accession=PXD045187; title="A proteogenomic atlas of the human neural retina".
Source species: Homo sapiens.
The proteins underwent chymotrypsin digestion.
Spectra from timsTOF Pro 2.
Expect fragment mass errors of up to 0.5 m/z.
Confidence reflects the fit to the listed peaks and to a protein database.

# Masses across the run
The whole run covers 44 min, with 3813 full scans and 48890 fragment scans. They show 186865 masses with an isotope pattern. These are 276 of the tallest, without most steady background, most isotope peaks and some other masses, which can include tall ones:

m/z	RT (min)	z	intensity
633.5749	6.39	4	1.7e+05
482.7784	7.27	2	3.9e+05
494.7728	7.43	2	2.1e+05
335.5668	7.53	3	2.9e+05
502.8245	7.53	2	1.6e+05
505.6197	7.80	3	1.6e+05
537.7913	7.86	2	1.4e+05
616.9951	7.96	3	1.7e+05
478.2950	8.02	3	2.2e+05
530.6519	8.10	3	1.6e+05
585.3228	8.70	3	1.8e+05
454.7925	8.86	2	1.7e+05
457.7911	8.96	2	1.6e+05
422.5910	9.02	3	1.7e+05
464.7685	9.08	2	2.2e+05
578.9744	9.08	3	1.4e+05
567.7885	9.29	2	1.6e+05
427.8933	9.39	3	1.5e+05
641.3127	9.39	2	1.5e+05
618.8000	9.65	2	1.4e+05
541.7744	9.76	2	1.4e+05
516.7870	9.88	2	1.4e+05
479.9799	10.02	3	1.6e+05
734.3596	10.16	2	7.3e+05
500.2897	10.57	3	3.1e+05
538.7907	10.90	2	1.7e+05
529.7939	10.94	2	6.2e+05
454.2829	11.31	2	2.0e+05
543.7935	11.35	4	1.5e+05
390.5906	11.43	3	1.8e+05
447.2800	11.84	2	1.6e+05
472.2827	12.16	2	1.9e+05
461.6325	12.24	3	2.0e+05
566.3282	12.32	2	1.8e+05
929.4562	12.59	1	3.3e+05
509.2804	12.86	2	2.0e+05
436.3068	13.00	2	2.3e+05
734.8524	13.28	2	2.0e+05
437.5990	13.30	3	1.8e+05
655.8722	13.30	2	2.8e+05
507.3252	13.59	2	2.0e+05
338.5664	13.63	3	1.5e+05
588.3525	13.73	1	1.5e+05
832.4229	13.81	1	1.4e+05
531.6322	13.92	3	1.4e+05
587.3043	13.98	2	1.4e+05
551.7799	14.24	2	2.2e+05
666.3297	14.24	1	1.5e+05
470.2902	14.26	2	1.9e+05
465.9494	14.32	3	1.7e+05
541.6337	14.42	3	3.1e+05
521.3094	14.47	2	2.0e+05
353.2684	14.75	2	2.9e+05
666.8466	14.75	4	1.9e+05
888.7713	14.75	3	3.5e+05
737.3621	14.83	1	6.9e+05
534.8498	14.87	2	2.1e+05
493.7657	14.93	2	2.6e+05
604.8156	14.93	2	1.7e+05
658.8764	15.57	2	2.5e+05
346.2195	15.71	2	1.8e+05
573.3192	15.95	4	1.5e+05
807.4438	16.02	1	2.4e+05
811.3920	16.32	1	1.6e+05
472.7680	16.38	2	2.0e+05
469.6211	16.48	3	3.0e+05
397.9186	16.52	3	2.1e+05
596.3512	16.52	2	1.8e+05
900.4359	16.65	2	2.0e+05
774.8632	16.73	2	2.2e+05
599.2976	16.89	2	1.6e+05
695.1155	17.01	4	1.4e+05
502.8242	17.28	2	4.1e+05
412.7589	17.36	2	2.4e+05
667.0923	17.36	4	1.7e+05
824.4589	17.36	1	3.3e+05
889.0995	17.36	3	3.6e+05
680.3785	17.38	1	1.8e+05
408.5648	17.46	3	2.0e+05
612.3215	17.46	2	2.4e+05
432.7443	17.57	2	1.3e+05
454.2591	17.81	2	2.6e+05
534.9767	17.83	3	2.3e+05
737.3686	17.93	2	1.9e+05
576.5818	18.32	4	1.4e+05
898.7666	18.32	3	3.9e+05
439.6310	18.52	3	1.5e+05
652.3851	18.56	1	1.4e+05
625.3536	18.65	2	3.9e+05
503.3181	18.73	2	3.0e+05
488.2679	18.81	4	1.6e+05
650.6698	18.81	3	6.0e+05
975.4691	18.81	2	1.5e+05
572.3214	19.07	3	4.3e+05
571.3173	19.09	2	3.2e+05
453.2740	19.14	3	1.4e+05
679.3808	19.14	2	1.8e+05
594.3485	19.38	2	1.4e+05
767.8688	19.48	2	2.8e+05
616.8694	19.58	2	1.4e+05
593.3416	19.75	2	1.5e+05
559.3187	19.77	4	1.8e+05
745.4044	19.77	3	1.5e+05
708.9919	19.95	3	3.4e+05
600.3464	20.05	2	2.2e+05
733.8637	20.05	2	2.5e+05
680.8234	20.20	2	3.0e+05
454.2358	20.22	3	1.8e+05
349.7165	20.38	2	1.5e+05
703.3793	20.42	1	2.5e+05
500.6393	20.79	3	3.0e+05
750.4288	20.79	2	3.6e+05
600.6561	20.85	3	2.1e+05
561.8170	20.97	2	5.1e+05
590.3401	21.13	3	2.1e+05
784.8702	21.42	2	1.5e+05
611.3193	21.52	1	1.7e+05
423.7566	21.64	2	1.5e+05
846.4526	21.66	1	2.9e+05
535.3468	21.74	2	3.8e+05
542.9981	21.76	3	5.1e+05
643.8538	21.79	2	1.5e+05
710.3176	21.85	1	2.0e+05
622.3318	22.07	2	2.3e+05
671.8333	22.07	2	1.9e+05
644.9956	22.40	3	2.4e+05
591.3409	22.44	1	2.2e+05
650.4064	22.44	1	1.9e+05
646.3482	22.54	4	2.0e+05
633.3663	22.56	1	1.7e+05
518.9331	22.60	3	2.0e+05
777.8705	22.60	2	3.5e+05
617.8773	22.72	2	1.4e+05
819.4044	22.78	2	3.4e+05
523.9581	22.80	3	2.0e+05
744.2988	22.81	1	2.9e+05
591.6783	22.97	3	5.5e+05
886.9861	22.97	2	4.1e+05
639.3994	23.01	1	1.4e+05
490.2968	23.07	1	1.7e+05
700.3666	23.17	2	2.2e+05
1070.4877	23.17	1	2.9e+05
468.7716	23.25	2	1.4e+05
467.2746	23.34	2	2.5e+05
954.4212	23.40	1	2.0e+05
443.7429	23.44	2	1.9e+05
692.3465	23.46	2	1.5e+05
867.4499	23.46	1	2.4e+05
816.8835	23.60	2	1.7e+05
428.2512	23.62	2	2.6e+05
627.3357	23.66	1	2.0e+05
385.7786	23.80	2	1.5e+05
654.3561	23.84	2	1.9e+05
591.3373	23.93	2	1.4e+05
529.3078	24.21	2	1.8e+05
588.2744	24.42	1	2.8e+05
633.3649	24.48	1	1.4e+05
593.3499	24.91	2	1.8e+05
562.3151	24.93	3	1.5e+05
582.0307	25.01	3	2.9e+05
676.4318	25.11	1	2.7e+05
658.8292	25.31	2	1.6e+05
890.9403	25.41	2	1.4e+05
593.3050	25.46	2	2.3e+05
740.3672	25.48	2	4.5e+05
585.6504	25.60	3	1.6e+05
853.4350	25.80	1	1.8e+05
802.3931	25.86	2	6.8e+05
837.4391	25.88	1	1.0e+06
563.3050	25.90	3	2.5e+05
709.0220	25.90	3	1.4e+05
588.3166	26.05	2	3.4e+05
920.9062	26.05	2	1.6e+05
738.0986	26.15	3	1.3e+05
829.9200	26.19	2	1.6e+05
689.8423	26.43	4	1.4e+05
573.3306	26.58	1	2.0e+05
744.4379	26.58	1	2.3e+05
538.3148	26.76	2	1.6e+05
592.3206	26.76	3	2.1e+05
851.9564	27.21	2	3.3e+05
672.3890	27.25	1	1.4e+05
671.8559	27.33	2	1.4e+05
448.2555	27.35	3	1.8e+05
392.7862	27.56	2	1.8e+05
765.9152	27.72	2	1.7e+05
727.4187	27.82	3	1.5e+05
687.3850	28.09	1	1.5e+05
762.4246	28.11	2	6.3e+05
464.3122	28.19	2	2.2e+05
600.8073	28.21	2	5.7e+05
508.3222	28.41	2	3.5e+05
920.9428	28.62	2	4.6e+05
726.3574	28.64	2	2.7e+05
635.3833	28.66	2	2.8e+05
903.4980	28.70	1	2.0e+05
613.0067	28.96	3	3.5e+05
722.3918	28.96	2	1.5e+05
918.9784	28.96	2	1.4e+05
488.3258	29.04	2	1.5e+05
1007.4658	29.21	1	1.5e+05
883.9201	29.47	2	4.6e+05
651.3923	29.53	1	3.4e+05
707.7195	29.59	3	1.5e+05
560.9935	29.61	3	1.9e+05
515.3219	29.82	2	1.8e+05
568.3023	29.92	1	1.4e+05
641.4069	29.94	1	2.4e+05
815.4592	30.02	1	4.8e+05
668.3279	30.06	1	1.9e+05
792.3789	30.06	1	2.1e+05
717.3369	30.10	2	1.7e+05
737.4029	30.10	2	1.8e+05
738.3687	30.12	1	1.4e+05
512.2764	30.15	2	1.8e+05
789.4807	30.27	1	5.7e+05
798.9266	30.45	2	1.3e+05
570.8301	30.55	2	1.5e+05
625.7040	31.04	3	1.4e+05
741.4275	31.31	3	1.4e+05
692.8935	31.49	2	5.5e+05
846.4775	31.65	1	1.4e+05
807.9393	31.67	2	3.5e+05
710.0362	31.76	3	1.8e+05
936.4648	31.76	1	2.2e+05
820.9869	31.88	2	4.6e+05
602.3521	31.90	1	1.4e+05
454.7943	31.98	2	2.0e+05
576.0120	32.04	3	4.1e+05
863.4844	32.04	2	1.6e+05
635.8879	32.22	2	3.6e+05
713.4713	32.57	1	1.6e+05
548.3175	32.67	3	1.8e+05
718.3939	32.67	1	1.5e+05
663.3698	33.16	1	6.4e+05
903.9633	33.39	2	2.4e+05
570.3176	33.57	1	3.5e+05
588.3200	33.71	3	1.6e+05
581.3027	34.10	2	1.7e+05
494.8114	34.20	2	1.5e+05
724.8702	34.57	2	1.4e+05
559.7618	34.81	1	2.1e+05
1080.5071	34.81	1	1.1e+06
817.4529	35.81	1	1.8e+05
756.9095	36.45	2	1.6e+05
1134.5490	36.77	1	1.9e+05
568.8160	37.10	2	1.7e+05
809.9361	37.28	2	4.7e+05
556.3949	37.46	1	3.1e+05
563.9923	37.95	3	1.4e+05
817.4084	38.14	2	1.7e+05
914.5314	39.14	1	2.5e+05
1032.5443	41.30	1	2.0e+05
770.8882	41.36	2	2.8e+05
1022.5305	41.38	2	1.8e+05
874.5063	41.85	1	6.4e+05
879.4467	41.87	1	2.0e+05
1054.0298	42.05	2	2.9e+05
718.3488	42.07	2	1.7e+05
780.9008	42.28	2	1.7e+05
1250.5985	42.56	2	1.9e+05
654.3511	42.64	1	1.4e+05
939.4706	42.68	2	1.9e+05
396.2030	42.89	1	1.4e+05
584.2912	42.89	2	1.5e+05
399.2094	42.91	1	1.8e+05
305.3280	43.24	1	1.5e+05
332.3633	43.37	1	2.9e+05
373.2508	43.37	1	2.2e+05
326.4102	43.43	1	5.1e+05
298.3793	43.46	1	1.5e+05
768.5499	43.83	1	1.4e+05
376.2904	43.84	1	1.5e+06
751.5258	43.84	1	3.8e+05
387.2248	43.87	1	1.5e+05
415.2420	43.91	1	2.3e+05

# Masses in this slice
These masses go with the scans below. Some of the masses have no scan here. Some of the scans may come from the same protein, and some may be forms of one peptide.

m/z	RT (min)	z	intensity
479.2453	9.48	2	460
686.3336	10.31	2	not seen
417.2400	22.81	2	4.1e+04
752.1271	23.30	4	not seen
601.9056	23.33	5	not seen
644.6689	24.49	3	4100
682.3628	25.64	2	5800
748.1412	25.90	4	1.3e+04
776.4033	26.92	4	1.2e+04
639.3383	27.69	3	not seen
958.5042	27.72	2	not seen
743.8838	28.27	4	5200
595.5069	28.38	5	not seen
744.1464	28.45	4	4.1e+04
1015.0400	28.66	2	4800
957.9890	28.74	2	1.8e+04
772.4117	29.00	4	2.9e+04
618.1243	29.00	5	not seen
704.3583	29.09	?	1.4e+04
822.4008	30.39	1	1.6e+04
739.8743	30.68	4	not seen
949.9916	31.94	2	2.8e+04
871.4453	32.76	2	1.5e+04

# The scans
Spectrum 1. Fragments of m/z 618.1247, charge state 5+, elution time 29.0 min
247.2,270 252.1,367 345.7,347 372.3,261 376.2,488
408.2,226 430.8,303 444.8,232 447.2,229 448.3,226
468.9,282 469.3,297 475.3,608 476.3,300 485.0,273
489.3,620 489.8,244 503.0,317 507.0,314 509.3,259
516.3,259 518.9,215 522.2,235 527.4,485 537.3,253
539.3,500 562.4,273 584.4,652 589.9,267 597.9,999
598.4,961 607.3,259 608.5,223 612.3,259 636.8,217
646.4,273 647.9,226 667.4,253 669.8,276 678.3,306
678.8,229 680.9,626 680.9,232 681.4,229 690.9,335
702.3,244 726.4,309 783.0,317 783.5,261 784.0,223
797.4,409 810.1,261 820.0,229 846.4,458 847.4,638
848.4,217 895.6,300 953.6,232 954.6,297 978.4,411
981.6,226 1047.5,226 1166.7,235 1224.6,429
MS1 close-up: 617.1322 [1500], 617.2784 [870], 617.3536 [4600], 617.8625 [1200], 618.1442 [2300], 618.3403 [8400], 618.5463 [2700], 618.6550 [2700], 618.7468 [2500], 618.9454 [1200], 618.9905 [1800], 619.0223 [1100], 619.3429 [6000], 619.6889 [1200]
Call: LQGGAKRVIISAPSADAPMFVMGVNHEKY (prob. 90%)
Protein: Glyceraldehyde-3-phosphate dehydrogenase (GAPDH, P04406)
Assigned peaks: 345.7 = y(5)^2, 846.4 = y(7) +GV, 489.3 = y(8)^2 +M, 612.3 = y(10)^2 +FV, 726.4 = y(12)^2 +PM, 518.9 = b(10)^2, 562.4 = b(11)^2 +S, 597.9 = b(12)^2 +A, 646.4 = b(13)^2 +P, 783.0 = b(16)^2 +SAD, 537.3 = b(6)-H2O, 680.9 = b(14)-H2O^2, 1166.7 = a(12)

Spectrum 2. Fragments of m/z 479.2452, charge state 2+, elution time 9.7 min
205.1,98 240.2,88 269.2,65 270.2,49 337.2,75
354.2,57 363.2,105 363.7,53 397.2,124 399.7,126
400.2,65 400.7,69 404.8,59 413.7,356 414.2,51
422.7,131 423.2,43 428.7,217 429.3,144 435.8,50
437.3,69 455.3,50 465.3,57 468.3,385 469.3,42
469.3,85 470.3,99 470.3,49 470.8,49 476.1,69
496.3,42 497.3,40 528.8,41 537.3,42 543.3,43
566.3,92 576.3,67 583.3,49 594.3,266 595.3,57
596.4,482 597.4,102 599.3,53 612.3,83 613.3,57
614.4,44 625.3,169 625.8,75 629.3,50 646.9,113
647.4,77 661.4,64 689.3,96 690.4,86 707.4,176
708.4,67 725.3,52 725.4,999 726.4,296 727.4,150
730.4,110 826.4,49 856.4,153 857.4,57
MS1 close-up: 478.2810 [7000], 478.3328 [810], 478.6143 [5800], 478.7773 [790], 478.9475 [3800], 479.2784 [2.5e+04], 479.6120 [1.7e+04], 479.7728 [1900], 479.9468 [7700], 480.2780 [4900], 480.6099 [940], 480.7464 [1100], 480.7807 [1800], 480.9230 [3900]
Call: TMEKAGAHL (prob. 99%)
Protein: Glyceraldehyde-3-phosphate dehydrogenase (GAPDH, P04406)
Assigned peaks: 269.2 = y(2) +HL, 397.2 = y(4) +GA, 468.3 = y(5) +A, 596.4 = y(6) +K, 725.4 = y(7) +E, 363.2 = y(7)^2, 856.4 = y(8) +M, 428.7 = y(8)^2, 689.3 = b(7), 826.4 = b(8) +H, 413.7 = b(8)^2, 707.4 = y(7)-H2O, 543.3 = b(5)-H2O, 205.1 = a(2), 661.4 = a(7), 470.3 = parent-H2O^2, 469.3 = y(5) 13C, 597.4 = y(6) 13C, 726.4 = y(7) 13C, 857.4 = y(8) 13C

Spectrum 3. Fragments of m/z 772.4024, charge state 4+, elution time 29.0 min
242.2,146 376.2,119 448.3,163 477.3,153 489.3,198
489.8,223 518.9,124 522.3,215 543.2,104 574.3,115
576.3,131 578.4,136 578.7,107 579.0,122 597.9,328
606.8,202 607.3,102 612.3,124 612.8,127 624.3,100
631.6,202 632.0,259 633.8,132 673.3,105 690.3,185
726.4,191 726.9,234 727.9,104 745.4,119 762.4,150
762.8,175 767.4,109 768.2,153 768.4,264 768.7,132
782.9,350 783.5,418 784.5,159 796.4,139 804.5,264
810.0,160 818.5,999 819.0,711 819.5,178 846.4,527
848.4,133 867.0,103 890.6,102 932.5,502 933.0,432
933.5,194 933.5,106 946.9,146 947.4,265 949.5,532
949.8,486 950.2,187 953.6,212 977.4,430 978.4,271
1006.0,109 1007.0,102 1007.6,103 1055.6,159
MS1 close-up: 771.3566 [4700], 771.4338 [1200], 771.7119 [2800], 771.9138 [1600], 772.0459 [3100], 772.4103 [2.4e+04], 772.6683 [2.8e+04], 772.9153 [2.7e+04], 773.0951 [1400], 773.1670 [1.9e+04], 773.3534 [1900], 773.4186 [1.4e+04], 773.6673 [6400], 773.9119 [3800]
The same neutral mass as scan 1, at another charge and at about the same time. Shared peaks include that scan's b(10)^2, b(12)^2, b(16)^2 and y(7).
Call: LQGGAKRVIISAPSADAPMFVMGVNHEKY (prob. 90%)
Protein: Glyceraldehyde-3-phosphate dehydrogenase (GAPDH, P04406)
Assigned peaks: 576.3 = y(4), 690.3 = y(5) +N, 846.4 = y(7) +GV, 977.4 = y(8) +M, 946.9 = y(17)^2, 949.5 = y(27)^3, 242.2 = b(2) +LQ, 518.9 = b(10)^2, 597.9 = b(12)^2 +SA, 782.9 = b(16)^2, 818.5 = b(17)^2 +A, 867.0 = b(18)^2 +P, 932.5 = b(19)^2 +M, 1006.0 = b(20)^2 +F, 1055.6 = b(21)^2 +V, 673.3 = y(5)-NH3, 768.2 = parent-H2O^4, 978.4 = y(8) 13C

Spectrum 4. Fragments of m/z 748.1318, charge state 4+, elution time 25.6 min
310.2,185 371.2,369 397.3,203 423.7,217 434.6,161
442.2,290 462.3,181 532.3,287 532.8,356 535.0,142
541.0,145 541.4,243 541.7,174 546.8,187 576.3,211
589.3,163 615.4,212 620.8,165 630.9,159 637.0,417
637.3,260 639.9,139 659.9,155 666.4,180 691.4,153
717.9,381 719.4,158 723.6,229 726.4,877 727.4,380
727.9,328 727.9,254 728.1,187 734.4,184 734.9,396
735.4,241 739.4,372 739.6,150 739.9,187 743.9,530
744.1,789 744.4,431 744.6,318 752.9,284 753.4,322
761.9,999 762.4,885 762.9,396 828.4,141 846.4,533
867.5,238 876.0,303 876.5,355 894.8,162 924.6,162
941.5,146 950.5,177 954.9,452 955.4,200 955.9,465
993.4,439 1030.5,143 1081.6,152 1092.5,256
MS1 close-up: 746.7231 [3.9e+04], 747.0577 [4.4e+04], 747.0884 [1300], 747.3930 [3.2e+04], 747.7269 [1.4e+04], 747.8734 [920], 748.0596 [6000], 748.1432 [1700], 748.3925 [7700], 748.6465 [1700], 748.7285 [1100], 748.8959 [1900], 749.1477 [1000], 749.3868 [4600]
Call: QGGAKRVIISAPSADAPMFVM[+15.9949]GVNHEKY (prob. 90%)
Protein: Glyceraldehyde-3-phosphate dehydrogenase (GAPDH, P04406)
Assigned peaks: 310.2 = y(2) +KY, 576.3 = y(4) +HE, 846.4 = y(7) +GVN, 423.7 = y(7)^2, 993.4 = y(8) +M[+15.9949], 1092.5 = y(9) +V, 546.8 = y(9)^2, 954.9 = y(17)^2, 637.0 = y(17)^3, 442.2 = b(5), 462.3 = b(9)^2, 1081.6 = b(11) +SA, 541.4 = b(11)^2, 726.4 = b(15)^2, 761.9 = b(16)^2 +A, 876.0 = b(18)^2 +PM, 828.4 = y(7)-H2O, 659.9 = b(14)-H2O^2, 752.9 = b(16)-H2O^2, 734.4 = y(12)^2 or b(22)^3, 743.9 = parent-H2O^4

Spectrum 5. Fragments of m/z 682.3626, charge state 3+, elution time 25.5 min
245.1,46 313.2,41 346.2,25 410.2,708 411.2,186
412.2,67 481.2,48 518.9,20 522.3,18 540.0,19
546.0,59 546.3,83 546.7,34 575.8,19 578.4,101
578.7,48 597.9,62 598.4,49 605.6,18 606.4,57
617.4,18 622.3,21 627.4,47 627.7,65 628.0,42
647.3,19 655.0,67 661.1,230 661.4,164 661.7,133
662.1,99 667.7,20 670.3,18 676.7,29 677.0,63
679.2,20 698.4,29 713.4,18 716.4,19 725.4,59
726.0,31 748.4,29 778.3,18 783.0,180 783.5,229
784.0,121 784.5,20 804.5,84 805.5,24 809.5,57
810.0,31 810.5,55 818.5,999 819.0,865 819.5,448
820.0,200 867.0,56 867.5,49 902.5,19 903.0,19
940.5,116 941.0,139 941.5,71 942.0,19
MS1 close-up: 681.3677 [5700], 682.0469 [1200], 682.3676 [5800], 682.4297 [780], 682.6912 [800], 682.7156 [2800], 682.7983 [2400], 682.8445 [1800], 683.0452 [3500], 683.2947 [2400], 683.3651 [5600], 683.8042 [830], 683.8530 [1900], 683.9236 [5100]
Compared with scan 3, this peptide measures about 1041.51 Da lighter. Recurring here: scan 3's b(10)^2, b(12)^2, b(16)^2, b(17)^2 and b(18)^2.
Call: LQGGAKRVIISAPSADAPM[+15.9949]F (prob. 99%)
Protein: Glyceraldehyde-3-phosphate dehydrogenase (GAPDH, P04406)
Assigned peaks: 313.2 = y(2) +M[+15.9949]F, 410.2 = y(3) +P, 481.2 = y(4) +A, 518.9 = b(10)^2, 597.9 = b(12)^2 +SA, 725.4 = b(15)^2 +PSA, 783.0 = b(16)^2 +D, 818.5 = b(17)^2 +A, 546.3 = b(17)^3, 867.0 = b(18)^2 +P, 940.5 = b(19)^2 +M[+15.9949], 578.4 = y(5)-H2O or b(18)^3, 411.2 = y(3) 13C

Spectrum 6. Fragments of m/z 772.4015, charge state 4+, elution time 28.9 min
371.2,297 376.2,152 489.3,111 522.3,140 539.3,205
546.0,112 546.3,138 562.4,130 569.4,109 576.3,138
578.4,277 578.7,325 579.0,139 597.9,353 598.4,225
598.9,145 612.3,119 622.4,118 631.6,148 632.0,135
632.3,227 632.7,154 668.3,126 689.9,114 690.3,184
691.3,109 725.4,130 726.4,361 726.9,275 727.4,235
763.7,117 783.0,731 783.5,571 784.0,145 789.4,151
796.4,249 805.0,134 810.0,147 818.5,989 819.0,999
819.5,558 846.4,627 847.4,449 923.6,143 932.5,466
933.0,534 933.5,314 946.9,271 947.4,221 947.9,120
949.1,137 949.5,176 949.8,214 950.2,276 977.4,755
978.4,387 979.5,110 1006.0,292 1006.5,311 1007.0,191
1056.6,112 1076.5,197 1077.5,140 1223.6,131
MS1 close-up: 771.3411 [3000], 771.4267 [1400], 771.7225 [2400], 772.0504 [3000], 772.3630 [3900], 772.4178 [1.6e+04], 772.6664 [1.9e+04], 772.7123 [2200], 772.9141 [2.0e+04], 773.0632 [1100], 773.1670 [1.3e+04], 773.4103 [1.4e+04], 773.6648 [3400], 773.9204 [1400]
Same precursor as scan 3 and at about the same time. Recurring here: scan 3's b(17)^2, b(19)^2, y(4), y(5), y(7), y(8), y(17)^2 and y(27)^3.
Call: LQGGAKRVIISAPSADAPMFVMGVNHEKY (prob. 99%)
Protein: Glyceraldehyde-3-phosphate dehydrogenase (GAPDH, P04406)
Assigned peaks: 576.3 = y(4), 690.3 = y(5) +N, 789.4 = y(6) +V, 846.4 = y(7) +G, 977.4 = y(8) +M, 489.3 = y(8)^2, 1076.5 = y(9) +V, 1223.6 = y(10) +F, 612.3 = y(10)^2, 726.4 = y(12)^2 +PM, 946.9 = y(17)^2, 949.5 = y(27)^3, 923.6 = b(9), 562.4 = b(11)^2 +IS, 597.9 = b(12)^2 +A, 689.9 = b(14)^2 +PS, 725.4 = b(15)^2 +A, 783.0 = b(16)^2 +D, 818.5 = b(17)^2 +A, 578.7 = b(18)^3 +P, 932.5 = b(19)^2 +M, 1006.5 = b(20)^2 +F, 691.3 = y(5) 13C, 978.4 = y(8) 13C, 1077.5 = y(9) 13C

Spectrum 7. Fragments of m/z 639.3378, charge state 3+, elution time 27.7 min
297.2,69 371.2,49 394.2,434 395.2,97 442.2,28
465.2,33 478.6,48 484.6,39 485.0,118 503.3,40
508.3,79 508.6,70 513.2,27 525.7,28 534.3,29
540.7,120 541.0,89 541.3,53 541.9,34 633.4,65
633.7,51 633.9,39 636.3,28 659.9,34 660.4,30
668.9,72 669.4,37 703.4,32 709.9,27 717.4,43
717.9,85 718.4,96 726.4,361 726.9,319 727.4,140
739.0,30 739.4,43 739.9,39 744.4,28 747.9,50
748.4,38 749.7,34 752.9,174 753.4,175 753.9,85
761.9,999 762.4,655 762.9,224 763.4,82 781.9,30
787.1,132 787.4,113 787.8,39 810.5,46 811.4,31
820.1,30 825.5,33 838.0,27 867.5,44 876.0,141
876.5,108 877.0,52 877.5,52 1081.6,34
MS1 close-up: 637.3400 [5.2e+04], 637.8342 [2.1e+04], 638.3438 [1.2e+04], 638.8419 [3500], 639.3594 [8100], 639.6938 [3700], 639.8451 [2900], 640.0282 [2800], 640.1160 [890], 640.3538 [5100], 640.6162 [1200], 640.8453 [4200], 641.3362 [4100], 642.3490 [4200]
Relative to scan 4, this peptide measures about 1073.51 Da lighter. Shared peaks include scan 4's b(5), b(11), b(15)^2, b(16)^2 and b(18)^2.
Call: QGGAKRVIISAPSADAPMF (prob. 99%)
Protein: Glyceraldehyde-3-phosphate dehydrogenase (GAPDH, P04406)
Assigned peaks: 394.2 = y(3) +PMF, 465.2 = y(4) +A, 442.2 = b(5), 1081.6 = b(11), 668.9 = b(14)^2 +PSA, 726.4 = b(15)^2 +D, 485.0 = b(15)^3, 761.9 = b(16)^2 +A, 876.0 = b(18)^2 +PM, 752.9 = b(16)-H2O^2, 541.0 = b(17)^3 or b(11)^2, 395.2 = y(3) 13C

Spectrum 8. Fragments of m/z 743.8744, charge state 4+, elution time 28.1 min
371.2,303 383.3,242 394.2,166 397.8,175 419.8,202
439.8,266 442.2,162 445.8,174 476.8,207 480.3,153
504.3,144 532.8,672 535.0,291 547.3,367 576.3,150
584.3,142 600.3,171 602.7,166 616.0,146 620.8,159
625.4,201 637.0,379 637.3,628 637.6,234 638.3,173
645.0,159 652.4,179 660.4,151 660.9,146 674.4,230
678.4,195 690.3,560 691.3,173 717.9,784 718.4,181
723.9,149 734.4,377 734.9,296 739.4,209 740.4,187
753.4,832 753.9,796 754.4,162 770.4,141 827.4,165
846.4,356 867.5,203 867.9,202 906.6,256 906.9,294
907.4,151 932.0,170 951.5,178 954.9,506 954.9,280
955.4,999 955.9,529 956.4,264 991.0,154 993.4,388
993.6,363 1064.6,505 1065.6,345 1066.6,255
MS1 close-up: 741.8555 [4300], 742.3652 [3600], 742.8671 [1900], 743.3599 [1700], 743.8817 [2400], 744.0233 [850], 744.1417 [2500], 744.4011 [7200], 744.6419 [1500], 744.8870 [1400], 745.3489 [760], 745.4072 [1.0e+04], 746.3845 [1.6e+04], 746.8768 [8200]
Relative to scan 4, the neutral mass is about 17.03 Da lighter. The peaks in common include scan 4's y(4), y(7), y(8), y(17)^2 and y(17)^3. Moved by the same mass, divided by the ion's charge: that scan's b(11) to 1064.6, b(11)^2 to 532.8, b(15)^2 to 717.9, b(16)^2 to 753.4, b(18)^2 to 867.5.
Call: [-17.0265]-QGGAKRVIISAPSADAPMFVM[+15.9949]GVNHEKY (prob. 85%); alternatively none of these (prob. 15%)
Protein: Glyceraldehyde-3-phosphate dehydrogenase (GAPDH, P04406)
Assigned peaks: 576.3 = y(4), 690.3 = y(5) +N, 846.4 = y(7) +GV, 993.4 = y(8) +M[+15.9949], 734.4 = y(12)^2, 827.4 = y(14)^2 +DA, 955.4 = y(17)^2 +PSA, 637.3 = y(17)^3, 1064.6 = b(11), 532.8 = b(11)^2, 660.4 = b(14)^2 +PSA, 717.9 = b(15)^2 +D, 753.4 = b(16)^2 +A, 867.5 = b(18)^2 +PM, 906.6 = b(9) or y(16)^2, 739.4 = parent-H2O^4, 691.3 = y(5) 13C, 1065.6 = b(11) 13C

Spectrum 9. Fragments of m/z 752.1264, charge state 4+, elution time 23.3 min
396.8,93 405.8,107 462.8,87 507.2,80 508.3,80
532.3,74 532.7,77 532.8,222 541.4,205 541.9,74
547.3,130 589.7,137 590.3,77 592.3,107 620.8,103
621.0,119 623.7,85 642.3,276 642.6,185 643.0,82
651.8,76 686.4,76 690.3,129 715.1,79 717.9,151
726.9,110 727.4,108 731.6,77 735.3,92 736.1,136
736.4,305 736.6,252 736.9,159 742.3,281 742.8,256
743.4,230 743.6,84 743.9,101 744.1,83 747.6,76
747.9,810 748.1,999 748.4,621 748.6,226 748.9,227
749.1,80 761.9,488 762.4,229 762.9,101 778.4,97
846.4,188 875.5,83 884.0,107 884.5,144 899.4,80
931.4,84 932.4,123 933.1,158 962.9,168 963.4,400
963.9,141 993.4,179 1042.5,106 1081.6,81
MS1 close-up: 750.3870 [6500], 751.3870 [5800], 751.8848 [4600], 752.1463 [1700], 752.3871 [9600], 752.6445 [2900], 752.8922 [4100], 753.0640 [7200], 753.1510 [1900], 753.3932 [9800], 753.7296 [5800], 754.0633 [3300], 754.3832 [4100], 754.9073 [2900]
Relative to scan 4, this peptide measures about 15.98 Da heavier. Recurring here: scan 4's b(11), b(11)^2, b(16)^2, y(7) and y(8). Moved by the same mass, divided by the ion's charge: scan 4's b(18)^2 to 884.0, y(17)^2 to 962.9.
Call: QGGAKRVIISAPSADAPM[+15.9949]FVM[+15.9949]GVNHEKY (prob. 90%)
Protein: Glyceraldehyde-3-phosphate dehydrogenase (GAPDH, P04406)
Assigned peaks: 690.3 = y(5), 846.4 = y(7) +GV, 993.4 = y(8) +M[+15.9949], 962.9 = y(17)^2, 405.8 = b(8)^2, 1081.6 = b(11) +ISA, 541.4 = b(11)^2, 761.9 = b(16)^2, 884.0 = b(18)^2 +PM[+15.9949], 747.9 = parent-H2O^4

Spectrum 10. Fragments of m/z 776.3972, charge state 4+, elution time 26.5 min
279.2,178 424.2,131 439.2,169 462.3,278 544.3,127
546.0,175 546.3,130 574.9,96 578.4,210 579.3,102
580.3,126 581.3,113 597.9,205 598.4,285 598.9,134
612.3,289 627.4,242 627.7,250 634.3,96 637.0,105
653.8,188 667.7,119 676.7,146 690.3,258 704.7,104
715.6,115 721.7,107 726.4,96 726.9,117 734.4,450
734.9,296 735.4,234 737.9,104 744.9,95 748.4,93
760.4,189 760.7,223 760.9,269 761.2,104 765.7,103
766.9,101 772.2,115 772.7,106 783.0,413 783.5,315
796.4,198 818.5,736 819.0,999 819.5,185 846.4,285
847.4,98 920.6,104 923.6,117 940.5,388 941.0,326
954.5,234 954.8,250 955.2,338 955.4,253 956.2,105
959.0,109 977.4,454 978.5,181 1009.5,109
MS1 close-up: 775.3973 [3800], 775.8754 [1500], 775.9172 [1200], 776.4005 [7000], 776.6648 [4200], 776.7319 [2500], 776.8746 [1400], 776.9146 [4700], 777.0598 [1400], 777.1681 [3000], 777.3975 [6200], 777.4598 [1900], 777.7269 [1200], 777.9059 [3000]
Compared with scan 1, this peptide measures about 15.97 Da heavier. Shared peaks include scan 1's b(12)^2, b(16)^2 and y(7). Shifted by that mass, divided by the ion's charge: that scan's y(12)^2 to 734.4.
Call: LQGGAKRVIISAPSADAPM[+15.9949]FVMGVNHEKY (prob. 90%)
Protein: Glyceraldehyde-3-phosphate dehydrogenase (GAPDH, P04406)
Assigned peaks: 439.2 = y(3) +EKY, 690.3 = y(5) +NH, 846.4 = y(7) +GV, 977.4 = y(8) +M, 734.4 = y(12)^2, 955.2 = y(17)^2, 923.6 = b(9), 462.3 = b(9)^2, 597.9 = b(12)^2 +ISA, 783.0 = b(16)^2, 818.5 = b(17)^2 +A, 940.5 = b(19)^2 +PM[+15.9949], 847.4 = y(7) 13C, 978.5 = y(8) 13C

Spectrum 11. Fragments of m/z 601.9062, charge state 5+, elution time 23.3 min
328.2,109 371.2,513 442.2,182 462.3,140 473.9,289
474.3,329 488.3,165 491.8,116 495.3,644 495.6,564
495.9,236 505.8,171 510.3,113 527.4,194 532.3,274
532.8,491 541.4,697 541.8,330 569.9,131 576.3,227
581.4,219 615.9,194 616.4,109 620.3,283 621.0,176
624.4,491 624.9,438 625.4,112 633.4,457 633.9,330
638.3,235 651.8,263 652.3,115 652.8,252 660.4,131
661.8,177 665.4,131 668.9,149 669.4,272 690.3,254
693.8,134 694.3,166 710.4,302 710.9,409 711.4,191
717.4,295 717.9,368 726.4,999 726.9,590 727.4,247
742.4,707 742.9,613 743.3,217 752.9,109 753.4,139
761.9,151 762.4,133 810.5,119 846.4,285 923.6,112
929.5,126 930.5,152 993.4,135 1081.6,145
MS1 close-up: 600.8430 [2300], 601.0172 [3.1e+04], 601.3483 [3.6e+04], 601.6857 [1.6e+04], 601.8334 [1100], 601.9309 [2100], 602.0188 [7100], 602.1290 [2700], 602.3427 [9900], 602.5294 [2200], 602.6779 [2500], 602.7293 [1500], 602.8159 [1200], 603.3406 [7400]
The same neutral mass as scan 9, at another charge and at about the same time. Shared peaks include scan 9's b(11), b(11)^2, b(16)^2, y(5), y(7) and y(8).
Call: QGGAKRVIISAPSADAPM[+15.9949]FVM[+15.9949]GVNHEKY (prob. 99%)
Protein: Glyceraldehyde-3-phosphate dehydrogenase (GAPDH, P04406)
Assigned peaks: 576.3 = y(4), 690.3 = y(5) +N, 846.4 = y(7) +GV, 993.4 = y(8) +M[+15.9949], 620.3 = y(10)^2 +FV, 693.8 = y(11)^2 +M[+15.9949], 742.4 = y(12)^2 +P, 442.2 = b(5), 923.6 = b(9), 462.3 = b(9)^2, 505.8 = b(10)^2 +S, 1081.6 = b(11) +A, 541.4 = b(11)^2, 633.4 = b(13)^2 +PS, 668.9 = b(14)^2 +A, 726.4 = b(15)^2 +D, 761.9 = b(16)^2 +A, 810.5 = b(8) or b(17)^2

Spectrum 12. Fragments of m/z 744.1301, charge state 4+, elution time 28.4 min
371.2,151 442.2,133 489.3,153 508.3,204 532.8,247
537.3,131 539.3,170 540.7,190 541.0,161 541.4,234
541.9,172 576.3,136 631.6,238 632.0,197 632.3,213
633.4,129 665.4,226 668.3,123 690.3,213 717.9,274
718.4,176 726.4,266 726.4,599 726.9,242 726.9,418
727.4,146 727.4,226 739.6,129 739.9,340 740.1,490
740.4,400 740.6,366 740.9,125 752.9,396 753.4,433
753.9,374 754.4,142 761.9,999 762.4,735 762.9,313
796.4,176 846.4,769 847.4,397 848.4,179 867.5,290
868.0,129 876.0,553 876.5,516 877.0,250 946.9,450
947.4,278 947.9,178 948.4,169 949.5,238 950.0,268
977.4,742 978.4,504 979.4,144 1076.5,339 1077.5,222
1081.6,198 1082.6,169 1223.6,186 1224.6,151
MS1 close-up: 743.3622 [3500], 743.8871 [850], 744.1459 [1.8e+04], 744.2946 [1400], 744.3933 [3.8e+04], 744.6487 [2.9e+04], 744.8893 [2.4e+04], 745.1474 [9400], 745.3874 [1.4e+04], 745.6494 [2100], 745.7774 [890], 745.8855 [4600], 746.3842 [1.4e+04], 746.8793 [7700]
Against scan 4, the neutral mass is about 16.01 Da lighter. The peaks in common include scan 4's b(5), b(11), b(11)^2, b(15)^2, b(18)^2, y(4) and y(7). Moved by the same mass, divided by the ion's charge: that scan's y(8) to 977.4, y(9) to 1076.5, y(17)^2 to 946.9.
Call: QGGAKRVIISAPSADAPMFVMGVNHEKY (prob. 90%)
Protein: Glyceraldehyde-3-phosphate dehydrogenase (GAPDH, P04406)
Assigned peaks: 576.3 = y(4), 690.3 = y(5) +N, 846.4 = y(7) +GV, 977.4 = y(8) +M, 489.3 = y(8)^2, 1076.5 = y(9) +V, 1223.6 = y(10) +F, 946.9 = y(17)^2, 442.2 = b(5), 1081.6 = b(11), 541.4 = b(11)^2, 726.4 = b(15)^2, 876.0 = b(18)^2 +APM, 950.0 = b(19)^2 +F, 761.9 = b(16)^2 or y(13)^2, 739.9 = parent-H2O^4, 847.4 = y(7) 13C, 978.4 = y(8) 13C, 1077.5 = y(9) 13C, 1224.6 = y(10) 13C

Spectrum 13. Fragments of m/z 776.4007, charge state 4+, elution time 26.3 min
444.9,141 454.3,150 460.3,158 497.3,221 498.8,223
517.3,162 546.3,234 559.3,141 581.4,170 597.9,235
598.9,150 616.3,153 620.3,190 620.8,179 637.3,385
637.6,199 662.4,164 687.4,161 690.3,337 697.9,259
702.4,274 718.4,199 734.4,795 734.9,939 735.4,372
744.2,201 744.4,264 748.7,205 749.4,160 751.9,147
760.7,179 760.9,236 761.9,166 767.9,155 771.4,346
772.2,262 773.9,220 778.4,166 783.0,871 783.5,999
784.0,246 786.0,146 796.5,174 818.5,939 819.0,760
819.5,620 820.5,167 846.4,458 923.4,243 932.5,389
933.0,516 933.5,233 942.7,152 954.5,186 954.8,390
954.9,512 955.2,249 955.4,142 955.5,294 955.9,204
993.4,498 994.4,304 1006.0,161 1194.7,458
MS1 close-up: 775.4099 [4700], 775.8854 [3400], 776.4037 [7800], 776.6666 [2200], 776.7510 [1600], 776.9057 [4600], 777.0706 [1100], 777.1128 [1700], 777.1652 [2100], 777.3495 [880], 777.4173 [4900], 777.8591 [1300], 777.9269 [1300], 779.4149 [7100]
The same precursor as scan 10 and at about the same time. A modification may sit on another residue here, which would move the fragments between the two sites. The peaks in common include scan 10's b(12)^2, b(16)^2, b(17)^2, y(5), y(7), y(12)^2 and y(17)^2.
Call: LQGGAKRVIISAPSADAPMFVM[+15.9949]GVNHEKY (prob. 90%)
Protein: Glyceraldehyde-3-phosphate dehydrogenase (GAPDH, P04406)
Assigned peaks: 690.3 = y(5), 846.4 = y(7) +GV, 993.4 = y(8) +M[+15.9949], 497.3 = y(8)^2, 620.3 = y(10)^2 +FV, 734.4 = y(12)^2 +PM, 954.9 = y(17)^2, 637.3 = y(17)^3, 1194.7 = b(12), 597.9 = b(12)^2, 783.0 = b(16)^2, 818.5 = b(17)^2 +A, 932.5 = b(19)^2 +PM, 1006.0 = b(20)^2 +F, 559.3 = y(4)-NH3, 923.4 = b(9) or b(19)-H2O^2, 994.4 = y(8) 13C

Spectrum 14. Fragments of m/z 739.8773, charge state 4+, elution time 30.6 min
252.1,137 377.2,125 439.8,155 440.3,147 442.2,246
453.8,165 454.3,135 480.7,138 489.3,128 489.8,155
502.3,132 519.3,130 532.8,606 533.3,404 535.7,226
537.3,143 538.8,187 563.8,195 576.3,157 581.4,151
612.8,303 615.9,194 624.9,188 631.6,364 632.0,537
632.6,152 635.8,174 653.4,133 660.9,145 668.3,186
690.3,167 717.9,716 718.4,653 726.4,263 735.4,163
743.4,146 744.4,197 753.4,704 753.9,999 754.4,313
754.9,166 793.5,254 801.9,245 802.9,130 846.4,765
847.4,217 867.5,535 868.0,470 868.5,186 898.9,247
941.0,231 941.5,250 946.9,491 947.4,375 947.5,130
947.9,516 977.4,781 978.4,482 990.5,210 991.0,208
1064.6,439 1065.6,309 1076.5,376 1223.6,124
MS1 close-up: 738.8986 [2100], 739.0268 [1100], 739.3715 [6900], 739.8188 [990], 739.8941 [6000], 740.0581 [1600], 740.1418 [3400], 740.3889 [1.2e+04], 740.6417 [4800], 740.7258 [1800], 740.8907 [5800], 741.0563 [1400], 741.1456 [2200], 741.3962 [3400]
Relative to scan 8, the neutral mass is about 15.99 Da lighter. Shared peaks include that scan's b(11), b(11)^2, b(15)^2, b(16)^2, b(18)^2, y(4), y(5) and y(7). Shifted by that mass, divided by the ion's charge: that scan's y(8) to 977.4, y(12)^2 to 726.4, y(17)^3 to 632.0.
Call: [-17.0265]-QGGAKRVIISAPSADAPMFVMGVNHEKY (prob. 99%)
Protein: Glyceraldehyde-3-phosphate dehydrogenase (GAPDH, P04406)
Assigned peaks: 576.3 = y(4), 690.3 = y(5) +N, 846.4 = y(7) +GV, 977.4 = y(8) +M, 489.3 = y(8)^2, 1076.5 = y(9) +V, 538.8 = y(9)^2, 1223.6 = y(10) +F, 726.4 = y(12)^2 +PM, 898.9 = y(16)^2, 946.9 = y(17)^2 +P, 632.0 = y(17)^3, 793.5 = b(8), 453.8 = b(9)^2 +I, 1064.6 = b(11) +SA, 532.8 = b(11)^2, 624.9 = b(13)^2 +PS, 717.9 = b(15)^2 +AD, 753.4 = b(16)^2 +A, 801.9 = b(17)^2 +P, 867.5 = b(18)^2 +M, 941.0 = b(19)^2 +F, 990.5 = b(20)^2 +V, 744.4 = b(16)-H2O^2, 581.4 = b(6) or b(12)^2, 735.4 = parent-H2O^4, 847.4 = y(7) 13C, 978.4 = y(8) 13C, 1065.6 = b(11) 13C

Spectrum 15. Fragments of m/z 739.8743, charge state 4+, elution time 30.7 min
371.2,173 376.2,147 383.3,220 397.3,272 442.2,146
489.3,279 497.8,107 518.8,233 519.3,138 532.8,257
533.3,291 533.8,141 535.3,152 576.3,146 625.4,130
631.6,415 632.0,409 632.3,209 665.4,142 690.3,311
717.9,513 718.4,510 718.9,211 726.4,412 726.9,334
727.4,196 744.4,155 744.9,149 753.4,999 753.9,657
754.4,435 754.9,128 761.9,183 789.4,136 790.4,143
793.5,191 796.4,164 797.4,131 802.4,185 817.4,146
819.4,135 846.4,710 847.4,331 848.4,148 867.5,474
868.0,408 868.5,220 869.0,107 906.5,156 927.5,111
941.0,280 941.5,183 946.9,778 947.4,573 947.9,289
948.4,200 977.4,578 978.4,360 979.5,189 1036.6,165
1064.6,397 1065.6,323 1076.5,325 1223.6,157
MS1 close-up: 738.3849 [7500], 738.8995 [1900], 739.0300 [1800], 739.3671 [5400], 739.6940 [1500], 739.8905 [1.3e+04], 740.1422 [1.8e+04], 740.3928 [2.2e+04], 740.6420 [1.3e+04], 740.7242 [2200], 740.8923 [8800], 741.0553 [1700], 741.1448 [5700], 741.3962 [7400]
Same precursor as scan 14 and at about the same time. The peaks in common include that scan's y(7), y(8), y(8)^2, y(9), y(10), y(12)^2, y(17)^2 and y(17)^3.
Call: [-17.0265]-QGGAKRVIISAPSADAPMFVMGVNHEKY (prob. 99%)
Protein: Glyceraldehyde-3-phosphate dehydrogenase (GAPDH, P04406)
Assigned peaks: 576.3 = y(4), 690.3 = y(5) +N, 789.4 = y(6) +V, 846.4 = y(7) +G, 977.4 = y(8) +M, 489.3 = y(8)^2, 1076.5 = y(9) +V, 1223.6 = y(10) +F, 726.4 = y(12)^2 +PM, 761.9 = y(13)^2 +A, 819.4 = y(14)^2 +D, 946.9 = y(17)^2 +PSA, 631.6 = y(17)^3, 793.5 = b(8), 906.5 = b(9) +I, 1064.6 = b(11) +SA, 532.8 = b(11)^2, 717.9 = b(15)^2, 753.4 = b(16)^2 +A, 867.5 = b(18)^2 +PM, 941.0 = b(19)^2 +F, 744.4 = b(16)-H2O^2, 1036.6 = a(11), 397.3 = b(8)^2 or a(5), 847.4 = y(7) 13C, 978.4 = y(8) 13C, 1065.6 = b(11) 13C

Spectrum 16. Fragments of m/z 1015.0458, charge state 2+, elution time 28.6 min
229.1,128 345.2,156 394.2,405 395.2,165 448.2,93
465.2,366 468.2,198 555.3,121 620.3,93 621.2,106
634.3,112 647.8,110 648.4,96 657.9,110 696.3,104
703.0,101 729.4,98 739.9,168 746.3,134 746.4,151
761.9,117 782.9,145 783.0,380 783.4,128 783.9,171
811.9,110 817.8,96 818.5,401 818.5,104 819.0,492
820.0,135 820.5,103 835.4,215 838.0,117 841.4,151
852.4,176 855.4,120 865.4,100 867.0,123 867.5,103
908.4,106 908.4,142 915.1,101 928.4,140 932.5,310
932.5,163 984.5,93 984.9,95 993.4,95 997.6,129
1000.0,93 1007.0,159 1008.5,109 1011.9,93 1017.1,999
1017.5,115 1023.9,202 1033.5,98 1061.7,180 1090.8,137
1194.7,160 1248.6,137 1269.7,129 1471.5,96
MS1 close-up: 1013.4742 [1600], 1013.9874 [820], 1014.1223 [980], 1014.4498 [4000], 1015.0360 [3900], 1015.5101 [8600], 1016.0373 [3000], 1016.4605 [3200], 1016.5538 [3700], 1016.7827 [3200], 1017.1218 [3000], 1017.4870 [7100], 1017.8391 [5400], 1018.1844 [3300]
Compared with scan 5, the neutral mass is about 15.99 Da lighter. The peaks in common include scan 5's b(16)^2 and b(17)^2. Moved by the same mass, divided by the ion's charge: that scan's b(19)^2 to 932.5, y(3) to 394.2, y(4) to 465.2.
Call: LQGGAKRVIISAPSADAPMF (prob. 90%)
Protein: Glyceraldehyde-3-phosphate dehydrogenase (GAPDH, P04406)
Assigned peaks: 394.2 = y(3) +PMF, 465.2 = y(4) +A, 835.4 = y(8), 993.4 = y(10) +SA, 555.3 = b(6), 1194.7 = b(12), 783.0 = b(16)^2, 818.5 = b(17)^2 +A, 932.5 = b(19)^2 +PM

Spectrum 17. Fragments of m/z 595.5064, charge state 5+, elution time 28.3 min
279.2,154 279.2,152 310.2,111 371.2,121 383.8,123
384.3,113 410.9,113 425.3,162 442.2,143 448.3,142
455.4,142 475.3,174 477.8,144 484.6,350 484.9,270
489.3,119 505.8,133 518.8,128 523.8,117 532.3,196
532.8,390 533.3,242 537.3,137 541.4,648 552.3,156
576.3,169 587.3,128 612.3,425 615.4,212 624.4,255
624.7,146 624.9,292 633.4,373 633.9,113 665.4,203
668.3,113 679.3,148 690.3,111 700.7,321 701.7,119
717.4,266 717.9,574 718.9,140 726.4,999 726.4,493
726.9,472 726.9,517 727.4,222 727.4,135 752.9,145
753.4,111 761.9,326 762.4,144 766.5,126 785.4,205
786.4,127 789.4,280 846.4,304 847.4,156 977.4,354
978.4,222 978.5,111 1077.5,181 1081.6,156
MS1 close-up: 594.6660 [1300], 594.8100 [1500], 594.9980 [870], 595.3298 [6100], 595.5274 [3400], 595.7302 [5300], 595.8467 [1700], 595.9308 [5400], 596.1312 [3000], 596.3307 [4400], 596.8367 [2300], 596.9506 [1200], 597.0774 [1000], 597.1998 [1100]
The same neutral mass as scan 12, at another charge and at about the same time. The peaks in common include scan 12's b(5), b(11), b(11)^2, b(15)^2, y(4), y(5), y(7) and y(8).
Call: QGGAKRVIISAPSADAPMFVMGVNHEKY (prob. 90%)
Protein: Glyceraldehyde-3-phosphate dehydrogenase (GAPDH, P04406)
Assigned peaks: 310.2 = y(2) +KY, 576.3 = y(4) +HE, 690.3 = y(5) +N, 789.4 = y(6) +V, 846.4 = y(7) +G, 977.4 = y(8) +M, 612.3 = y(10)^2 +FV, 442.2 = b(5), 505.8 = b(10)^2, 1081.6 = b(11) +A, 541.4 = b(11)^2, 726.4 = b(15)^2, 761.9 = b(16)^2 +A, 425.3 = b(5)-NH3, 679.3 = b(7)-H2O, 633.4 = b(13)^2 or b(19)^3, 847.4 = y(7) 13C, 978.4 = y(8) 13C

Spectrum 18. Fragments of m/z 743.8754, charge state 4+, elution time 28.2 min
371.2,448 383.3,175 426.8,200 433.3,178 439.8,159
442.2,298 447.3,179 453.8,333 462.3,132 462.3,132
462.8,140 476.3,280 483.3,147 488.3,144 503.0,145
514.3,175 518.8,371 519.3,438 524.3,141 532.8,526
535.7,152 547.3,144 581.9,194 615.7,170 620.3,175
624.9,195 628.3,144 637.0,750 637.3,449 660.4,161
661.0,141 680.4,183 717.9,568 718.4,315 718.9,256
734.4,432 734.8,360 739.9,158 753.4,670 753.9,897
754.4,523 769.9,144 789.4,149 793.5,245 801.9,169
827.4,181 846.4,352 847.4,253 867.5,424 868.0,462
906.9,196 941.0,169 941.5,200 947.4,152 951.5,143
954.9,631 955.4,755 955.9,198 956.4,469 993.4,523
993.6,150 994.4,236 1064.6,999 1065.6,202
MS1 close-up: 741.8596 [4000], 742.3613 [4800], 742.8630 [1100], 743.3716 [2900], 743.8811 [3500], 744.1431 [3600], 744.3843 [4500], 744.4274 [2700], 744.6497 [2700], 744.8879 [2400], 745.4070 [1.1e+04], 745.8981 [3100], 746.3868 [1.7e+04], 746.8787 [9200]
Same precursor as scan 8 and at about the same time. Recurring here: that scan's b(16)^2, b(18)^2, y(7), y(8), y(12)^2, y(14)^2, y(17)^2 and y(17)^3.
Call: [-17.0265]-QGGAKRVIISAPSADAPMFVM[+15.9949]GVNHEKY (prob. 99%)
Protein: Glyceraldehyde-3-phosphate dehydrogenase (GAPDH, P04406)
Assigned peaks: 789.4 = y(6), 846.4 = y(7) +G, 993.4 = y(8) +M[+15.9949], 620.3 = y(10)^2 +FV, 734.4 = y(12)^2 +PM, 769.9 = y(13)^2 +A, 827.4 = y(14)^2 +D, 955.4 = y(17)^2 +PSA, 637.0 = y(17)^3, 680.4 = b(7), 793.5 = b(8) +I, 453.8 = b(9)^2 +I, 1064.6 = b(11) +SA, 532.8 = b(11)^2, 624.9 = b(13)^2 +PS, 660.4 = b(14)^2 +A, 717.9 = b(15)^2 +D, 753.4 = b(16)^2 +A, 801.9 = b(17)^2 +P, 867.5 = b(18)^2 +M, 941.0 = b(19)^2 +F, 1065.6 = b(11) 13C

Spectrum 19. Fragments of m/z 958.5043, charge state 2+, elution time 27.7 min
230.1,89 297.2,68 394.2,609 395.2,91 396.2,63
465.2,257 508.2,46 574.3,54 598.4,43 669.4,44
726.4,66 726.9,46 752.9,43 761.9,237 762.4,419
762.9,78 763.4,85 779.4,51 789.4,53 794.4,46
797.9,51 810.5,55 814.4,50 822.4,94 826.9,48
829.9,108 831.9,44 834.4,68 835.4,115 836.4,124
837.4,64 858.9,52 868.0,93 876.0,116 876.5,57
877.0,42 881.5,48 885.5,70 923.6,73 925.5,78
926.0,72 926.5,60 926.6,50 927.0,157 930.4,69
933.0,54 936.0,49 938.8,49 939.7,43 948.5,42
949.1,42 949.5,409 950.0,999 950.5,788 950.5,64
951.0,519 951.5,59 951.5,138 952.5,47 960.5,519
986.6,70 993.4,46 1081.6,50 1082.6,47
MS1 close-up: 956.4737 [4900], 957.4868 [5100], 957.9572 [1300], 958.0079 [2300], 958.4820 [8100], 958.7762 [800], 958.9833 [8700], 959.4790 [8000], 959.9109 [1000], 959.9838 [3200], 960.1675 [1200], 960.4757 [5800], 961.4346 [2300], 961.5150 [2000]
Same neutral mass as scan 7, at another charge and at about the same time. The peaks in common include scan 7's b(11), b(16)^2, b(18)^2, y(3) and y(4).
Call: QGGAKRVIISAPSADAPMF (prob. 99%)
Protein: Glyceraldehyde-3-phosphate dehydrogenase (GAPDH, P04406)
Assigned peaks: 394.2 = y(3) +PMF, 465.2 = y(4) +A, 835.4 = y(8), 993.4 = y(10) +SA, 598.4 = b(6), 810.5 = b(8) +VI, 923.6 = b(9) +I, 1081.6 = b(11) +SA, 761.9 = b(16)^2, 876.0 = b(18)^2 +PM, 669.4 = a(7), 950.0 = parent-H2O^2, 950.5 = parent-NH3^2, 395.2 = y(3) 13C

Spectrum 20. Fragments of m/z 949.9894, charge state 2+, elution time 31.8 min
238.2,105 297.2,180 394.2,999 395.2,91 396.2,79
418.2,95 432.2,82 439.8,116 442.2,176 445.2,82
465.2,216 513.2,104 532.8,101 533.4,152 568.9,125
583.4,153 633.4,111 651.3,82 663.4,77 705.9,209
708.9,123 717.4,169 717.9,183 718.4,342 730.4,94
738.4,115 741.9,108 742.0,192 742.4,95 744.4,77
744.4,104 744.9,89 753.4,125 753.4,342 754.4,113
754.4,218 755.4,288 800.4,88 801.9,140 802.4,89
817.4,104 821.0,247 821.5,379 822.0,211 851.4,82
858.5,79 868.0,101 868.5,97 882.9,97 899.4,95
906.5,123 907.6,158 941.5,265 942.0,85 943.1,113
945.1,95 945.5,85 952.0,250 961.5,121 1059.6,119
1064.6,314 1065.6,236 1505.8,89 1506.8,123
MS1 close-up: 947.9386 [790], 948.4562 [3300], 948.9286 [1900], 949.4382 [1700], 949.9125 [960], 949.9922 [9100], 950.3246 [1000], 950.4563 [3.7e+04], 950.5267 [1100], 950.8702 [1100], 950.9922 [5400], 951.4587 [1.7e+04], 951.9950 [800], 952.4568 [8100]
Against scan 7, this peptide measures about 17.03 Da lighter. The peaks in common include that scan's y(3) and y(4). Moved by the same mass, divided by the ion's charge: scan 7's b(11) to 1064.6, b(15)^2 to 717.9, b(16)^2 to 753.4.
Call: [-17.0265]-QGGAKRVIISAPSADAPMF (prob. 99%)
Protein: Glyceraldehyde-3-phosphate dehydrogenase (GAPDH, P04406)
Assigned peaks: 394.2 = y(3) +PMF, 465.2 = y(4) +A, 651.3 = y(6) +AD, 738.4 = y(7) +S, 906.5 = b(9), 1064.6 = b(11) +SA, 532.8 = b(11)^2, 717.9 = b(15)^2, 1505.8 = b(16) +A, 753.4 = b(16)^2, 817.4 = y(8)-H2O, 663.4 = b(7)-NH3, 744.4 = b(16)-H2O^2, 858.5 = b(18)-H2O^2, 297.2 = y(2) or b(4), 801.9 = y(15)^2 or b(17)^2, 395.2 = y(3) 13C, 1065.6 = b(11) 13C

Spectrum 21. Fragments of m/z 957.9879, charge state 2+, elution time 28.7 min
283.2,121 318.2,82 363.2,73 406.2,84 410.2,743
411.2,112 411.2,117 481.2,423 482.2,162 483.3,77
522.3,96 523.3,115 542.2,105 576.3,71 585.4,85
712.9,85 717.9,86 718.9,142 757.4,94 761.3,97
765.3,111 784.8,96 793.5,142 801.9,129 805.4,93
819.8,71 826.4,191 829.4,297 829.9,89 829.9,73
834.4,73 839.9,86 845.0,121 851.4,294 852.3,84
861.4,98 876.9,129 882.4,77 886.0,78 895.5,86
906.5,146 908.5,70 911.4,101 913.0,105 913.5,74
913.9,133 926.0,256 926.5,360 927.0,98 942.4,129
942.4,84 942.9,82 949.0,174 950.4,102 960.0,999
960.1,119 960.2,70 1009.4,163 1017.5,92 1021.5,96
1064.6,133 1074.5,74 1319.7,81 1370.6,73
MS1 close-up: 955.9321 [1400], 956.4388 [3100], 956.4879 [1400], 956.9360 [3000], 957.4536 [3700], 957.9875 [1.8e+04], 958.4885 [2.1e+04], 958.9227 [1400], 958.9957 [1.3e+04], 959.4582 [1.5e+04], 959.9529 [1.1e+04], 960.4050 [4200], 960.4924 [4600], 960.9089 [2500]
Relative to scan 20, the neutral mass is about 16.00 Da heavier. Shared peaks include that scan's b(9), b(11) and b(15)^2. Shifted by that mass: that scan's y(3) to 410.2, y(4) to 481.2.
Call: [-17.0265]-QGGAKRVIISAPSADAPM[+15.9949]F (prob. 90%)
Protein: Glyceraldehyde-3-phosphate dehydrogenase (GAPDH, P04406)
Assigned peaks: 410.2 = y(3) +PM[+15.9949]F, 481.2 = y(4) +A, 851.4 = y(8), 1009.4 = y(10) +SA, 793.5 = b(8), 906.5 = b(9) +I, 1064.6 = b(11) +SA, 1319.7 = b(14) +PSA, 717.9 = b(15)^2 +D, 834.4 = y(8)-NH3, 949.0 = parent-H2O^2, 411.2 = y(3) 13C, 482.2 = y(4) 13C, 852.3 = y(8) 13C

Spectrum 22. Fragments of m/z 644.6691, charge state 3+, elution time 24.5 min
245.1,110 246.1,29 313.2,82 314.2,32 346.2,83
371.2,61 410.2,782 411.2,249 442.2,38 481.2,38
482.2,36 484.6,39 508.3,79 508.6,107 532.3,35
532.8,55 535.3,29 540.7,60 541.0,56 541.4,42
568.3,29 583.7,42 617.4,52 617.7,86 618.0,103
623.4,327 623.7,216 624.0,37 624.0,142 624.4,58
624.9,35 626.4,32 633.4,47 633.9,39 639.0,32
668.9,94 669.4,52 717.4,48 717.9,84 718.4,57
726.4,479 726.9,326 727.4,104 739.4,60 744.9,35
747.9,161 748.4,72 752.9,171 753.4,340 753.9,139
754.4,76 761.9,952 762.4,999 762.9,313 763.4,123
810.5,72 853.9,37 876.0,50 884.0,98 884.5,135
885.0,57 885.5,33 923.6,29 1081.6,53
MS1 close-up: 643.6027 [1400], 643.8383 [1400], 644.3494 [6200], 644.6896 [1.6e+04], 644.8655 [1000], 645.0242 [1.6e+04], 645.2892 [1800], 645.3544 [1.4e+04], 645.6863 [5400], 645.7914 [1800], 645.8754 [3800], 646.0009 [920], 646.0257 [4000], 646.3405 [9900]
Relative to scan 19, this peptide measures about 15.99 Da heavier. Recurring here: that scan's b(9), b(11) and b(16)^2. Shifted by that mass, divided by the ion's charge: that scan's b(18)^2 to 884.0, y(3) to 410.2, y(4) to 481.2.
Call: QGGAKRVIISAPSADAPM[+15.9949]F (prob. 99%)
Protein: Glyceraldehyde-3-phosphate dehydrogenase (GAPDH, P04406)
Assigned peaks: 313.2 = y(2) +M[+15.9949]F, 410.2 = y(3) +P, 481.2 = y(4) +A, 442.2 = b(5), 923.6 = b(9), 1081.6 = b(11) +SA, 541.4 = b(11)^2, 633.4 = b(13)^2 +PS, 668.9 = b(14)^2 +A, 726.4 = b(15)^2 +D, 761.9 = b(16)^2 +A, 508.6 = b(16)^3, 884.0 = b(18)^2 +PM[+15.9949], 752.9 = b(16)-H2O^2, 411.2 = y(3) 13C

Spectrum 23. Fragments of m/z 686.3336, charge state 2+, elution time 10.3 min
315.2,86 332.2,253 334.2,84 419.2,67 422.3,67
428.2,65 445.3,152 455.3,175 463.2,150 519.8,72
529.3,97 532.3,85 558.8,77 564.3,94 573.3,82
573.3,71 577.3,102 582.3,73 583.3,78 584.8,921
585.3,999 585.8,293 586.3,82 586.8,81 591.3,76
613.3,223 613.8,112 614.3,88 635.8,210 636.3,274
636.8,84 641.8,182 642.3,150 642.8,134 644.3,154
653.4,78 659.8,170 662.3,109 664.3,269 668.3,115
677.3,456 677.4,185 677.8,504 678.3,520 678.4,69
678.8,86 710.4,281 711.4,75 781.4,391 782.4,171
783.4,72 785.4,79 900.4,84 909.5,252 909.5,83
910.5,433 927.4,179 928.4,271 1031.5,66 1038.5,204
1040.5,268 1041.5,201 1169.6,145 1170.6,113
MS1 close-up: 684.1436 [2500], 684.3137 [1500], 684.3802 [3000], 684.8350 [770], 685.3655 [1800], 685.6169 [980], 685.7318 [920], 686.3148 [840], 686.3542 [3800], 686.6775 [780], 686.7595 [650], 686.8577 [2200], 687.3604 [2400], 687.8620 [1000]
Call: TTMEKAGAHLQGGA (prob. 99%)
Protein: Glyceraldehyde-3-phosphate dehydrogenase (GAPDH, P04406)
Assigned peaks: 332.2 = y(4), 445.3 = y(5) +L, 582.3 = y(6) +H, 653.4 = y(7) +A, 710.4 = y(8) +G, 781.4 = y(9) +A, 909.5 = y(10) +K, 1038.5 = y(11) +E, 519.8 = y(11)^2, 1169.6 = y(12) +M, 585.3 = y(12)^2, 635.8 = y(13)^2 +T, 334.2 = b(3) +TTM, 463.2 = b(4) +E, 591.3 = b(5) +K, 662.3 = b(6) +A, 927.4 = b(9) +GAH, 1040.5 = b(10) +L, 584.8 = b(11)^2 +Q, 315.2 = y(4)-NH3, 428.2 = y(5)-NH3, 564.3 = y(6)-H2O, 573.3 = b(5)-H2O, 644.3 = b(6)-H2O, 677.3 = parent-H2O^2, 711.4 = y(8) 13C, 782.4 = y(9) 13C, 1041.5 = b(10) 13C, 1170.6 = y(12) 13C

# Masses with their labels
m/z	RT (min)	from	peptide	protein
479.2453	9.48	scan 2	TMEKAGAHL	GAPDH
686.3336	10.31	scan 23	TTMEKAGAHLQGGA	GAPDH
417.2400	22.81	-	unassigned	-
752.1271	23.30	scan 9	QGGAKRVIISAPSADAPM[+15.9949]FVM[+15.9949]GVNHEKY	GAPDH
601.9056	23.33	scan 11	QGGAKRVIISAPSADAPM[+15.9949]FVM[+15.9949]GVNHEKY	GAPDH
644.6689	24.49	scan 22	QGGAKRVIISAPSADAPM[+15.9949]F	GAPDH
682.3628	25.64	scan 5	LQGGAKRVIISAPSADAPM[+15.9949]F	GAPDH
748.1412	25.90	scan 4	QGGAKRVIISAPSADAPMFVM[+15.9949]GVNHEKY	GAPDH
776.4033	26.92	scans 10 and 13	LQGGAKRVIISAPSADAPMFVM[+15.9949]GVNHEKY	GAPDH
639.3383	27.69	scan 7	QGGAKRVIISAPSADAPMF	GAPDH
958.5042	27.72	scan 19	QGGAKRVIISAPSADAPMF	GAPDH
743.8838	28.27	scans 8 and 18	[-17.0265]-QGGAKRVIISAPSADAPMFVM[+15.9949]GVNHEKY	GAPDH
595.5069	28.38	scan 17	QGGAKRVIISAPSADAPMFVMGVNHEKY	GAPDH
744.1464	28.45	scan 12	QGGAKRVIISAPSADAPMFVMGVNHEKY	GAPDH
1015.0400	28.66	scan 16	LQGGAKRVIISAPSADAPMF	GAPDH
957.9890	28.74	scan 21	[-17.0265]-QGGAKRVIISAPSADAPM[+15.9949]F	GAPDH
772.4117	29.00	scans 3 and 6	LQGGAKRVIISAPSADAPMFVMGVNHEKY	GAPDH
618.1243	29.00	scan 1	LQGGAKRVIISAPSADAPMFVMGVNHEKY	GAPDH
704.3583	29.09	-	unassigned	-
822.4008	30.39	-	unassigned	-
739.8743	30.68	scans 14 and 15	[-17.0265]-QGGAKRVIISAPSADAPMFVMGVNHEKY	GAPDH
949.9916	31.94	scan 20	[-17.0265]-QGGAKRVIISAPSADAPMF	GAPDH
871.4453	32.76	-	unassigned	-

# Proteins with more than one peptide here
- Scans 1, 2, 3, 4, 5, 6, 7, 8, 9, 10, 11, 12, 13, 14, 15, 16, 17, 18, 19, 20, 21, 22 and 23: 6 peptides of Glyceraldehyde-3-phosphate dehydrogenase (GAPDH, P04406). These scans cover residues 103-140 of its 335 residues.